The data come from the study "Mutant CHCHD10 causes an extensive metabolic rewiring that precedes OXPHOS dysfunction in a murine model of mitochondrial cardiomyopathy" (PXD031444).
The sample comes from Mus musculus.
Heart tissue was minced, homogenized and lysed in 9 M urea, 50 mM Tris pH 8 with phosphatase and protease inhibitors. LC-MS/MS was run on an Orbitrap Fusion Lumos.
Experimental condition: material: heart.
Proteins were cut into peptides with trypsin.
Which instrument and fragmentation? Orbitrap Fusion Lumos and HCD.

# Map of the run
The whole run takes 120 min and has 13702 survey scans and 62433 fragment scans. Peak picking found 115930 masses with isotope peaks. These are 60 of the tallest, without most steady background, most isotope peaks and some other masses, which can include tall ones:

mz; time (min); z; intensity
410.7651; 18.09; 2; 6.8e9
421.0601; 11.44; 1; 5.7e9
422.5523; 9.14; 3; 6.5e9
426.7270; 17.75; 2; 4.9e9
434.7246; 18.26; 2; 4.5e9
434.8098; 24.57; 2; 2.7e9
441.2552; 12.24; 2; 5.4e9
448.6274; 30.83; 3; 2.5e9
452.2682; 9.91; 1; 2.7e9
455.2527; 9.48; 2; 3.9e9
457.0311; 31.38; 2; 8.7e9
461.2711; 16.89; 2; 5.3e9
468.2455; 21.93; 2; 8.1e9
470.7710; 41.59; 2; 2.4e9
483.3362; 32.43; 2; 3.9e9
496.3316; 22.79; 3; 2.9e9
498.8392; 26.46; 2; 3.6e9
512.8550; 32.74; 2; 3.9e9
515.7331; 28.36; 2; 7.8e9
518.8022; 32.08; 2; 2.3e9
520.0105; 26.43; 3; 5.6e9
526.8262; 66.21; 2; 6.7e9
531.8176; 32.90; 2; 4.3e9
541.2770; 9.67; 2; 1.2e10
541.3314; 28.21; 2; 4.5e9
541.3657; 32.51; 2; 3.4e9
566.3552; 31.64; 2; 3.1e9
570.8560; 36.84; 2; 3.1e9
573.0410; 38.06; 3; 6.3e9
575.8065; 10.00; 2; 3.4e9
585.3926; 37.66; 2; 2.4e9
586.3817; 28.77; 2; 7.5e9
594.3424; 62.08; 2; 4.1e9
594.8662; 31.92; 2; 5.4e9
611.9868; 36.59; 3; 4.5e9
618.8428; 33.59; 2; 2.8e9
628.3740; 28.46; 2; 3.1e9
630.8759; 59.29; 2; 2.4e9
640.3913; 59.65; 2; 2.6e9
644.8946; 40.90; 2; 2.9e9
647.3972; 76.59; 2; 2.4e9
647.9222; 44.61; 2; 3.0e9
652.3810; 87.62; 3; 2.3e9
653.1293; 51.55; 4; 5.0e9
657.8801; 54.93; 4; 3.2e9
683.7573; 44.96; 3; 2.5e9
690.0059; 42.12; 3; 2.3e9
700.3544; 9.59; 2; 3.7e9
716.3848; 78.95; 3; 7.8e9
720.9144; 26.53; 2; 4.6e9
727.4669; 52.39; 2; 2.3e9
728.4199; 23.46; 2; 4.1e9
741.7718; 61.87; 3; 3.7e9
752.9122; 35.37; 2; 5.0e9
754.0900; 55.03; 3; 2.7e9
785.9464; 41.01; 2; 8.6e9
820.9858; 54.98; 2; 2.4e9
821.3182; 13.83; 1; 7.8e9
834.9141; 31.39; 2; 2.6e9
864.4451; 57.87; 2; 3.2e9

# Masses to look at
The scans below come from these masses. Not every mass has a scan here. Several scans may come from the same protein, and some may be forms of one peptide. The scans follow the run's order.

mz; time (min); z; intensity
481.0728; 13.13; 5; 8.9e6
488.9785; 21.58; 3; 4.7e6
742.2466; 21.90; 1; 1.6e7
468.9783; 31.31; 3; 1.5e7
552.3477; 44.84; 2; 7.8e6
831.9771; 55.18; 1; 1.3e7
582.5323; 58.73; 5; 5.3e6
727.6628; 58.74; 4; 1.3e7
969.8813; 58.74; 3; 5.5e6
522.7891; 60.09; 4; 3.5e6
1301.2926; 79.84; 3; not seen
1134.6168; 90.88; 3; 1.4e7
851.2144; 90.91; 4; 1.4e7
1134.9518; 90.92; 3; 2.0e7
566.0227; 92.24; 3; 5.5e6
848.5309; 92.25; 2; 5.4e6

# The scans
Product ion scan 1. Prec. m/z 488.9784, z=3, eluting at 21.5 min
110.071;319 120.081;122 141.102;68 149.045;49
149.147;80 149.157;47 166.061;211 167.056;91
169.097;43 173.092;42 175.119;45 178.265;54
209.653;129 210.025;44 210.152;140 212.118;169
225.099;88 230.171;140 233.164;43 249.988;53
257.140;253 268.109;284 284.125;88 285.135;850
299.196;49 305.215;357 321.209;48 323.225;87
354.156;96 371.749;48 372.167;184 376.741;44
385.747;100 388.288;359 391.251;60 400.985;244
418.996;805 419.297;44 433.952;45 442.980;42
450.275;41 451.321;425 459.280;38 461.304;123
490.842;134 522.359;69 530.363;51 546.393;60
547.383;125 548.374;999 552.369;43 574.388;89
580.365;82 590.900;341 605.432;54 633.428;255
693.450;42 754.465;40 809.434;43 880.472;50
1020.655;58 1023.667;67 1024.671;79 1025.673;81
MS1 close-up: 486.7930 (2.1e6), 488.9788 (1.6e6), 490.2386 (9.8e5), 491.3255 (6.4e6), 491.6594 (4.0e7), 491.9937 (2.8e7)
Ions assigned:
y1+ 451.321
y2+ 548.374
y3++ 490.842
y4++ 547.383
y5++ 590.900
b2+ 285.135
b3+ 372.167
b5++ 459.280
y2-H2O+ 530.363
b3-H2O+ 354.156
b5-H2O++ 450.275
a2+ 257.140
int. HS 225.099
int. LK[+304.2071] 546.393
int. SLK[+304.2071] 633.428
imm H 110.071
imm F 120.081
intact tag 305.215
Suggested sequence: FHSLK[+304.2071]PK[+304.2071]
Match confidence: 0.99
Close rivals: nothing close
Source protein: EH domain-containing protein 2 (Ehd2, Q8BH64) (or a close relative)

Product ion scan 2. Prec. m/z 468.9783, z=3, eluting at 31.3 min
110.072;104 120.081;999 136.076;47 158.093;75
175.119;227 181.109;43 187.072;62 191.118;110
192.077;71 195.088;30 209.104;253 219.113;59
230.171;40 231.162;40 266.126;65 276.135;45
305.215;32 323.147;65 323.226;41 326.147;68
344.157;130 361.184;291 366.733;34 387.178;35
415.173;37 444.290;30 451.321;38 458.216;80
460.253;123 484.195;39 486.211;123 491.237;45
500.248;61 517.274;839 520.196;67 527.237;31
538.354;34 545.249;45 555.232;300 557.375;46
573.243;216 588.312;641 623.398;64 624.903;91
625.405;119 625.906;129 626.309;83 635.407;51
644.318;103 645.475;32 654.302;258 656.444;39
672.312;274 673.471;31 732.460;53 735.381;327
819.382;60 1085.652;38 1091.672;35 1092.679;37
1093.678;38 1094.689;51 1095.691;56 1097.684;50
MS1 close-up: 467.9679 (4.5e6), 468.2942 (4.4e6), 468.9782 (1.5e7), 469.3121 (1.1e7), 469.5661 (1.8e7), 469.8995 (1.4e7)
Ions assigned:
y1+ 451.321
y2+ 538.354
y3+ 635.407
y4+ 732.460
y4++ 366.733
b1++ 231.162
b3+ 673.471
b2-NH3+ 557.375
b3-NH3+ 656.444
a3+ 645.475
intact tag 305.215
Suggested sequence: [+304.2071]-RLVPPSK[+304.2071]
Match confidence: 0.90
Close rivals: nothing close
Source protein: EH domain-containing protein 2 (Ehd2, Q8BH64)

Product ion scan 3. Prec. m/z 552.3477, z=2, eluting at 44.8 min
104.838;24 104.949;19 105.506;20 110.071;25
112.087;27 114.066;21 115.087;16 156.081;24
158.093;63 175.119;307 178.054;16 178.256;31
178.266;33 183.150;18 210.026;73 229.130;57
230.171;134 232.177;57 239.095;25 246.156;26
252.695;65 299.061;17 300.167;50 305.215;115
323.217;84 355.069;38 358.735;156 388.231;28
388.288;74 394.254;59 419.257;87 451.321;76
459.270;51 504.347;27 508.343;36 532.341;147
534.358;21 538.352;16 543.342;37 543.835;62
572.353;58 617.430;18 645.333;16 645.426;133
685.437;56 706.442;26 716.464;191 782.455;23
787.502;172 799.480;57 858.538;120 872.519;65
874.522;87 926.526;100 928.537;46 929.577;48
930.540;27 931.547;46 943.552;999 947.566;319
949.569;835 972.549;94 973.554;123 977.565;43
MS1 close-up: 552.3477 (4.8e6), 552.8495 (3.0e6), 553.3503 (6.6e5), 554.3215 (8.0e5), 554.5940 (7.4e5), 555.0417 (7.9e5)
Ions assigned:
y1+ 175.119
y2+ 246.156
y4+ 388.231
y5+ 459.270
y6+ 572.353
y7+ 685.437
b1+ 419.257
b2+ 532.341
b3+ 645.426
b4+ 716.464
b5+ 787.502
b6+ 858.538
b7+ 929.577
y1-NH3+ 158.093
y2-NH3+ 229.130
y3-NH3+ 300.167
a2+ 504.347
a3+ 617.430
precursor-H2O++ 543.342
precursor-NH3++ 543.835
imm R-NH3 112.087
intact tag 305.215
Suggested sequence: [+304.2071]-NLLAAAAR
Match confidence: 0.99
Close rivals: nothing close
Source protein: Talin-2 (Tln2, Q71LX4)

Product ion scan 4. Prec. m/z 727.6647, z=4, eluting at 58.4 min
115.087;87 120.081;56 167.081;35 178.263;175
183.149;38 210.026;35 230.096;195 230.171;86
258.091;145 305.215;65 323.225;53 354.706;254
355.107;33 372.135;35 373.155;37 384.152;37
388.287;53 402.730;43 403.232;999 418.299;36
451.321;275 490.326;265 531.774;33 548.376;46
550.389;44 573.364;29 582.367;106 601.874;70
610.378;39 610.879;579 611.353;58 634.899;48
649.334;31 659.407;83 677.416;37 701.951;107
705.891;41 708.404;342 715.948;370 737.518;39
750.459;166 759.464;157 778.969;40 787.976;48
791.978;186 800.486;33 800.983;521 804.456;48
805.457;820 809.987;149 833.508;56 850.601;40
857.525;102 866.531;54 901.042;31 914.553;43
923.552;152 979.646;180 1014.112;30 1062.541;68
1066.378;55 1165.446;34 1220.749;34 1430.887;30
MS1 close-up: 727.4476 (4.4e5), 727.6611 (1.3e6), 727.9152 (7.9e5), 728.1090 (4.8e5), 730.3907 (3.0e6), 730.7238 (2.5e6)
Ions assigned:
y1+ 451.321
y2+ 611.353
y3+ 708.404
y3++ 354.706
y4+ 805.457
y4++ 403.232
y6+ 1062.541
y6++ 531.774
b1+ 737.518
b2+ 850.601
b3+ 979.646
b3++ 490.326
b5++ 582.367
b6+ 1220.749
b6++ 610.879
b7++ 659.407
b8+ 1430.887
b8++ 715.948
b9++ 759.464
b10++ 809.987
b11++ 866.531
b12++ 923.552
b5-H2O++ 573.364
b6-H2O++ 601.874
b9-H2O++ 750.459
b10-H2O++ 800.983
b11-H2O++ 857.525
b12-H2O++ 914.553
int. PC[+57.0215]-CO 230.096
int. PC[+57.0215] 258.091
int. NPC[+57.0215] 372.135
intact tag 305.215
Suggested sequence: [+304.2071]-K[+304.2071]LEPSGPISTINPC[+57.0215]PPC[+57.0215]K[+304.2071]
Match confidence: 0.99
Close rivals: nothing close
Source protein: MAb 110 heavy chain (HC, A0A0F7QZE4)

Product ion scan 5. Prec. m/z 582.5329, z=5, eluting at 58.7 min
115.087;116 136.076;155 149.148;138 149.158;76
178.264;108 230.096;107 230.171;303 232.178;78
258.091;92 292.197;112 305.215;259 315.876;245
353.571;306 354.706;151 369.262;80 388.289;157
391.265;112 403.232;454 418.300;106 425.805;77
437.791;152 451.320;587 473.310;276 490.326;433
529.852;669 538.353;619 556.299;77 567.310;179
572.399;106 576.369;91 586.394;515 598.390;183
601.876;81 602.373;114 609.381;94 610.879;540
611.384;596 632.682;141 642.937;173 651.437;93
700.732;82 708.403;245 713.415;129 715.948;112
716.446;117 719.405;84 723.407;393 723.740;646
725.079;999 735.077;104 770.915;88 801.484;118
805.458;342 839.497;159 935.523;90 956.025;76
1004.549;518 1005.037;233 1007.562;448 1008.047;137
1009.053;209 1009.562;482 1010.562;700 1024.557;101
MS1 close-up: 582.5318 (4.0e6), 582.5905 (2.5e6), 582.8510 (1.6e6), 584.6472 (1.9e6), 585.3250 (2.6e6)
Ions assigned:
y1+ 451.320
y3+ 708.403
y3++ 354.706
y4+ 805.458
y4++ 403.232
b1++ 369.262
b2++ 425.805
b3++ 490.326
b6++ 610.879
b8++ 715.948
b4-H2O++ 529.852
b6-H2O++ 601.876
intact tag 305.215
b6-H2O++ isotope 602.373
b6++ isotope 611.384
b8++ isotope 716.446
Suggested sequence: [+304.2071]-K[+304.2071]LEPSGPISTINPC[+57.0215]PPC[+57.0215]K[+304.2071] at M+1
Match confidence: 0.90
Close rivals: nothing close
Source protein: MAb 110 heavy chain (HC, A0A0F7QZE4)

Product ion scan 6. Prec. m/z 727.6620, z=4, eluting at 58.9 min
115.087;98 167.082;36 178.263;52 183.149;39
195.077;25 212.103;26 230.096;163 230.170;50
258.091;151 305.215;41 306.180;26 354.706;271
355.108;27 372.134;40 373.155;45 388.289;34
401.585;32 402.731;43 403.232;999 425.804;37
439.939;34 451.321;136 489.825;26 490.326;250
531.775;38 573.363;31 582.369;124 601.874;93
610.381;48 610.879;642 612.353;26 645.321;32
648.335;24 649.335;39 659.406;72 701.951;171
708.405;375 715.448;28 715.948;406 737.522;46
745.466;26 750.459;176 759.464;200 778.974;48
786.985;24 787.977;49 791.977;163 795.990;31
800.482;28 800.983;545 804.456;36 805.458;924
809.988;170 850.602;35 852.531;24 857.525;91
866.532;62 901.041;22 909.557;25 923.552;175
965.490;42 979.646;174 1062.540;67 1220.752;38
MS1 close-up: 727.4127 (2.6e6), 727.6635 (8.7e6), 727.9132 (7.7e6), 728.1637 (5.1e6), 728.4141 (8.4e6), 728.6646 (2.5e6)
Same precursor as scan 4. Recurring here: scan 4's b12++, y1+, y3+, y3++, y4+, y4++, y6+ and y6++.
Ions assigned:
y1+ 451.321
y2++ 306.180
y3+ 708.405
y3++ 354.706
y4+ 805.458
y4++ 403.232
y5+ 965.490
y6+ 1062.540
y6++ 531.775
b1+ 737.522
b2+ 850.602
b2++ 425.804
b3+ 979.646
b3++ 490.326
b5++ 582.369
b6+ 1220.752
b6++ 610.879
b7++ 659.406
b8++ 715.948
b9++ 759.464
b10++ 809.988
b11++ 866.532
b12++ 923.552
b5-H2O++ 573.363
b6-H2O++ 601.874
b9-H2O++ 750.459
b10-H2O++ 800.983
b11-H2O++ 857.525
int. NP 212.103
int. PC[+57.0215]-CO 230.096
int. PC[+57.0215] 258.091
int. NPC[+57.0215] 372.134
intact tag 305.215
Suggested sequence: [+304.2071]-K[+304.2071]LEPSGPISTINPC[+57.0215]PPC[+57.0215]K[+304.2071]
Match confidence: 0.99
Close rivals: nothing close
Source protein: MAb 110 heavy chain (HC, A0A0F7QZE4)

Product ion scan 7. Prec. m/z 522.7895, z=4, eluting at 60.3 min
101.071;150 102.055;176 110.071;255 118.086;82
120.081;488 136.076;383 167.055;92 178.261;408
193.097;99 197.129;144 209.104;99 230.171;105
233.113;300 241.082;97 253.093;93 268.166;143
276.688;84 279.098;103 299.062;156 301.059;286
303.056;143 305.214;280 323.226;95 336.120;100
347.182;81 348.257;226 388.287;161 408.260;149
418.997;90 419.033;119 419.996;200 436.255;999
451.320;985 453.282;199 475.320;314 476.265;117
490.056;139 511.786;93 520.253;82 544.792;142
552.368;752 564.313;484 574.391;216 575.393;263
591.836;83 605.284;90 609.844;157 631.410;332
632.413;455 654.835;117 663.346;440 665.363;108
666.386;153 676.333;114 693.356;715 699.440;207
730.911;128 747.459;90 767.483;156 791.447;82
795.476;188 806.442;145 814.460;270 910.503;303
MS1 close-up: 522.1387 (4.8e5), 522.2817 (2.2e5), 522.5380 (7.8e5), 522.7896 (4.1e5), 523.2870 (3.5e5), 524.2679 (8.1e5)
Ions assigned:
y1+ 451.320
y2+ 552.368
y2++ 276.688
y3+ 699.440
y4+ 814.460
y5++ 476.265
y6++ 511.786
b1+ 436.255
b2+ 564.313
b3+ 693.356
b4+ 806.442
b3-NH3+ 676.333
a1+ 408.260
a3+ 665.363
int. AH 209.104
int. HD 253.093
imm Q 101.071
imm E 102.055
imm H 110.071
imm F 120.081
intact tag 305.214
Suggested sequence: [+304.2071]-MQELLM[+15.9949]AHDFTK[+304.2071]
Match confidence: 0.90
Close rivals: nothing close
Source protein: EH domain-containing protein 2 (Ehd2, Q8BH64)

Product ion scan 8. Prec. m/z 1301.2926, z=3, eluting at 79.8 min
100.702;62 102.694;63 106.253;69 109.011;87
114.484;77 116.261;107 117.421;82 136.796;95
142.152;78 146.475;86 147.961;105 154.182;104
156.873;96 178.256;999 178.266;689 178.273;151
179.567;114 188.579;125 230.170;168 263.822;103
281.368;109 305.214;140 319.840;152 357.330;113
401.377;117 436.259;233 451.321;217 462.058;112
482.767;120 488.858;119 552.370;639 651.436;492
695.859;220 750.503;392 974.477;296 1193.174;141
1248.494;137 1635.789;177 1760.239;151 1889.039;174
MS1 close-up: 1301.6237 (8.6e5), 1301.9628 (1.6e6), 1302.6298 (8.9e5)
Ions assigned:
y1+ 451.321
y2+ 552.370
y3+ 651.436
y4+ 750.503
b1+ 436.259
b10++ 695.859
b15++ 974.477
intact tag 305.214
Suggested sequence: [+304.2071]-MGPFVERGPDEAIEDGEEGSEDDAEWVVTK[+304.2071]
Match confidence: 0.60
Close rivals: nothing close
Source protein: EH domain-containing protein 2 (Ehd2, Q8BH64), if the peptide is right

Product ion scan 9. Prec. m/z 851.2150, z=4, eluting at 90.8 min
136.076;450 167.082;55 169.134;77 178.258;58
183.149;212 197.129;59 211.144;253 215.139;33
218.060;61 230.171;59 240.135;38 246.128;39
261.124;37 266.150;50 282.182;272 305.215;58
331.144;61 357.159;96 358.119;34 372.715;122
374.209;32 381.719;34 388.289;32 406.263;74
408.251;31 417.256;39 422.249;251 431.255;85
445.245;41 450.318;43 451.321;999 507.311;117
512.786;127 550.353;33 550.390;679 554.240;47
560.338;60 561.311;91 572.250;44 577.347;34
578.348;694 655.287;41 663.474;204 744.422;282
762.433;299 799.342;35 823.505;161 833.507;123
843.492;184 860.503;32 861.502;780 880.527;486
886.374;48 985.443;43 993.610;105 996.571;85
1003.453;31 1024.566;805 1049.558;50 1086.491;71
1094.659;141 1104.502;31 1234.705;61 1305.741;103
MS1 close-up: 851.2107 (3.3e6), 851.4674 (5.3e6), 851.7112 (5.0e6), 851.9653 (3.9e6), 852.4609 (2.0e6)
Ions assigned:
y1+ 451.321
y2+ 550.390
y3+ 663.474
y4+ 823.505
y5+ 880.527
y6+ 993.610
y7+ 1094.659
b1+ 406.263
b2+ 507.311
b3+ 578.348
b5+ 762.433
b6+ 861.502
b7+ 1024.566
b9+ 1234.705
b10+ 1305.741
b3-H2O+ 560.338
b5-H2O+ 744.422
b6-H2O+ 843.492
a3+ 550.353
a6+ 833.507
a7+ 996.571
int. PV-CO 169.134
int. PL-CO 183.149
int. PV 197.129
int. PL 211.144
int. TL 215.139
int. C[+57.0215]G 218.060
int. YP 261.124
int. PLA 282.182
int. LGC[+57.0215] 331.144
int. PVC[+57.0215] 357.159
int. YPL 374.209
int. YPLA 445.245
int. PVC[+57.0215]GGT 572.250
imm Y 136.076
intact tag 305.215
Suggested sequence: [+304.2071]-TTAPSVYPLAPVC[+57.0215]GGTTGSSVTLGC[+57.0215]LVK[+304.2071]
Match confidence: 0.99
Close rivals: nothing close
Source protein: a variant or close relative of MAb 110 heavy chain (HC, A0A0F7QZE4)

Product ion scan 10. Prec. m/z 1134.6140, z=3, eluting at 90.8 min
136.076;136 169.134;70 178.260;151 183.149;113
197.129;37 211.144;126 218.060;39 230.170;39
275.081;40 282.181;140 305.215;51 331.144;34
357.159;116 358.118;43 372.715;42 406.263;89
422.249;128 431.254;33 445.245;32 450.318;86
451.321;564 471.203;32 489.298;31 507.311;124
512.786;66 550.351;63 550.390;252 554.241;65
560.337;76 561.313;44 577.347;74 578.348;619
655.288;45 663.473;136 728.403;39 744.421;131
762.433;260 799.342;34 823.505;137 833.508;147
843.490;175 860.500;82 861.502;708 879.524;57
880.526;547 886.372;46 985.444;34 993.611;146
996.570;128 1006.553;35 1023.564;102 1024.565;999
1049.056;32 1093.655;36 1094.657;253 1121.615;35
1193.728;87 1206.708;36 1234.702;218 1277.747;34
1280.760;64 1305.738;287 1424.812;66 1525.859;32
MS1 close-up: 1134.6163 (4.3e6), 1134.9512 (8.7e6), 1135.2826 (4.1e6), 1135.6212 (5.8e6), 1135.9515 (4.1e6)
The same neutral mass as scan 9, in a different charge state and at about the same time. Shared peaks include scan 9's b10+, y1+, y2+, y3+, y4+, y5+, y6+ and y7+.
Ions assigned:
y1+ 451.321
y2+ 550.390
y3+ 663.473
y4+ 823.505
y5+ 880.526
y6+ 993.611
y7+ 1094.657
y8+ 1193.728
y9+ 1280.760
y11+ 1424.812
y12+ 1525.859
y18++ 1049.056
b1+ 406.263
b2+ 507.311
b3+ 578.348
b5+ 762.433
b6+ 861.502
b7+ 1024.565
b8+ 1121.615
b9+ 1234.702
b10+ 1305.738
b2-H2O+ 489.298
b3-H2O+ 560.337
b5-H2O+ 744.421
b6-H2O+ 843.490
b7-H2O+ 1006.553
a3+ 550.351
a6+ 833.508
a7+ 996.570
a9+ 1206.708
a10+ 1277.747
int. PV-CO 169.134
int. PL-CO 183.149
int. PV 197.129
int. PL 211.144
int. C[+57.0215]G 218.060
int. C[+57.0215]GG 275.081
int. PLA 282.181
int. LGC[+57.0215] 331.144
int. PVC[+57.0215] 357.159
int. YPLA 445.245
int. PVC[+57.0215]GG 471.203
imm Y 136.076
intact tag 305.215
Suggested sequence: [+304.2071]-TTAPSVYPLAPVC[+57.0215]GGTTGSSVTLGC[+57.0215]LVK[+304.2071]
Match confidence: 0.99
Close rivals: nothing close
Source protein: a variant or close relative of MAb 110 heavy chain (HC, A0A0F7QZE4)

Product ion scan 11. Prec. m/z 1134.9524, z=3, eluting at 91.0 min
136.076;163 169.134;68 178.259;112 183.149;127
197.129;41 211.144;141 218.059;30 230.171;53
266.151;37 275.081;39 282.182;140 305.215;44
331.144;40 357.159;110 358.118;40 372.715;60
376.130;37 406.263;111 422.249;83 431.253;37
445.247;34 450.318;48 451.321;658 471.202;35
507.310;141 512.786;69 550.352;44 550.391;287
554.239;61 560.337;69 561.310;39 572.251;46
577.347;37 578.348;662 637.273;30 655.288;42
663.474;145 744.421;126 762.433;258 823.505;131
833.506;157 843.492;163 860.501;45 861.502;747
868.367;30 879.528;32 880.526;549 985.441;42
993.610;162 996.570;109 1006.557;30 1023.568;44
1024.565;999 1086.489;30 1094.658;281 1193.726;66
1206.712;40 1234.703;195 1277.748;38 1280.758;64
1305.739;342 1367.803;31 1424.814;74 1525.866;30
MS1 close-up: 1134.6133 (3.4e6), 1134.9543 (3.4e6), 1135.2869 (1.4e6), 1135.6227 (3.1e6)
Ions assigned:
y1+ 451.321
y2+ 550.391
y3+ 663.474
y4+ 823.505
y5+ 880.526
y6+ 993.610
y7+ 1094.658
y8+ 1193.726
y9+ 1280.758
y10+ 1367.803
y11+ 1424.814
y12+ 1525.866
b1+ 406.263
b2+ 507.310
b3+ 578.348
b5+ 762.433
b6+ 861.502
b7+ 1024.565
b9+ 1234.703
b10+ 1305.739
b3-H2O+ 560.337
b5-H2O+ 744.421
b6-H2O+ 843.492
b7-H2O+ 1006.557
a3+ 550.352
a6+ 833.506
a7+ 996.570
a9+ 1206.712
a10+ 1277.748
int. PV-CO 169.134
int. PL-CO 183.149
int. PV 197.129
int. PL 211.144
int. C[+57.0215]G 218.059
int. C[+57.0215]GG 275.081
int. PLA 282.182
int. LGC[+57.0215] 331.144
int. PVC[+57.0215] 357.159
int. C[+57.0215]GGT 376.130
int. YPLA 445.247
int. PVC[+57.0215]GG 471.202
int. PVC[+57.0215]GGT 572.251
imm Y 136.076
intact tag 305.215
Suggested sequence: [+304.2071]-TTAPSVYPLAPVC[+57.0215]GGTTGSSVTLGC[+57.0215]LVK[+304.2071] at M+1
Match confidence: 0.99
Close rivals: nothing close
Source protein: a variant or close relative of MAb 110 heavy chain (HC, A0A0F7QZE4)

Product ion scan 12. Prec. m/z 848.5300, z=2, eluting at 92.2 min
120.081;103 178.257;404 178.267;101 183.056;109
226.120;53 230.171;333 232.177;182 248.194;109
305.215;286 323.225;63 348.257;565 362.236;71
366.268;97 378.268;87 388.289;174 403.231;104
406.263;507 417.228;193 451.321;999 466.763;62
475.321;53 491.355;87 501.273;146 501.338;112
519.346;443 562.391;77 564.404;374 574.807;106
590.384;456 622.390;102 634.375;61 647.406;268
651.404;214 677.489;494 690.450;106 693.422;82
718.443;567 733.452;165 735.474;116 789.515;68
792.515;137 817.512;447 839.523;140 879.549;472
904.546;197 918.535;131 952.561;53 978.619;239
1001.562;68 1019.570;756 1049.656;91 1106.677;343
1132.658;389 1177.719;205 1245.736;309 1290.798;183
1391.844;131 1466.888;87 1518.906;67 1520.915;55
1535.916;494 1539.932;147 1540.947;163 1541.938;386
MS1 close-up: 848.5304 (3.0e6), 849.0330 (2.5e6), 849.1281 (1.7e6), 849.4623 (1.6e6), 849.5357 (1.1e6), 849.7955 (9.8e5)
Ions assigned:
y1+ 451.321
y2+ 564.404
y3+ 677.489
y4+ 792.515
y5+ 879.549
y6+ 978.619
y7+ 1049.656
y8+ 1106.677
y9+ 1177.719
y10+ 1290.798
b1+ 406.263
b2+ 519.346
b3+ 590.384
b4+ 647.406
b5+ 718.443
b6+ 817.512
b7+ 904.546
b8+ 1019.570
b9+ 1132.658
b10+ 1245.736
b2-H2O+ 501.338
b8-H2O+ 1001.562
a1+ 378.268
a2+ 491.355
a3+ 562.391
a5+ 690.450
a6+ 789.515
precursor-H2O++ 839.523
intact tag 305.215
Suggested sequence: [+304.2071]-TLAGAVSDLLK[+304.2071]
Match confidence: 0.99
Close rivals: nothing close
Source protein: Talin-2 (Tln2, Q71LX4)

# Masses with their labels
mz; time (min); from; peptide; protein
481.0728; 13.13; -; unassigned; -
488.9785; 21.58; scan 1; FHSLK[+304.2071]PK[+304.2071]; Ehd2 (or a close relative)
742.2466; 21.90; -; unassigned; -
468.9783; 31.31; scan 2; [+304.2071]-RLVPPSK[+304.2071]; Ehd2
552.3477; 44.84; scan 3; [+304.2071]-NLLAAAAR; Tln2
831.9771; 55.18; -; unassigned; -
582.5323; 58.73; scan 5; [+304.2071]-K[+304.2071]LEPSGPISTINPC[+57.0215]PPC[+57.0215]K[+304.2071] at M+1; MAb 110 heavy chain (A0A0F7QZE4)
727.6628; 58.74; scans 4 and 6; [+304.2071]-K[+304.2071]LEPSGPISTINPC[+57.0215]PPC[+57.0215]K[+304.2071]; MAb 110 heavy chain (A0A0F7QZE4)
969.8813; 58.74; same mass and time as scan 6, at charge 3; [+304.2071]-K[+304.2071]LEPSGPISTINPC[+57.0215]PPC[+57.0215]K[+304.2071]; MAb 110 heavy chain (A0A0F7QZE4)
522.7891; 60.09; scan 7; [+304.2071]-MQELLM[+15.9949]AHDFTK[+304.2071]; Ehd2
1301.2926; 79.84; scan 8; [+304.2071]-MGPFVERGPDEAIEDGEEGSEDDAEWVVTK[+304.2071] (uncertain); Ehd2, if the peptide is right
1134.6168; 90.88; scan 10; [+304.2071]-TTAPSVYPLAPVC[+57.0215]GGTTGSSVTLGC[+57.0215]LVK[+304.2071]; a variant or close relative of MAb 110 heavy chain (A0A0F7QZE4)
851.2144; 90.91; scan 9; [+304.2071]-TTAPSVYPLAPVC[+57.0215]GGTTGSSVTLGC[+57.0215]LVK[+304.2071]; a variant or close relative of MAb 110 heavy chain (A0A0F7QZE4)
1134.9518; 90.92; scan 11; [+304.2071]-TTAPSVYPLAPVC[+57.0215]GGTTGSSVTLGC[+57.0215]LVK[+304.2071] at M+1; a variant or close relative of MAb 110 heavy chain (A0A0F7QZE4)
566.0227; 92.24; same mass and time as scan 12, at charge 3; [+304.2071]-TLAGAVSDLLK[+304.2071]; Tln2
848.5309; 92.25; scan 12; [+304.2071]-TLAGAVSDLLK[+304.2071]; Tln2

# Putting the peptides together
- Scans 1, 2 and 7: 3 peptides of EH domain-containing protein 2 (Ehd2, Q8BH64). These scans cover residues 359-377 and 529-535 of its 543 residues. 1 of the peptides could also come from a close relative. Scan 8 may belong here too.
- Scans 3 and 12: 2 peptides of Talin-2 (Tln2, Q71LX4). These scans cover residues 618-628 and 1336-1343 of its 2375 residues.
- Scans 4, 5, 6, 9, 10 and 11: 2 peptides of MAb 110 heavy chain (HC, A0A0F7QZE4) or of its close relatives.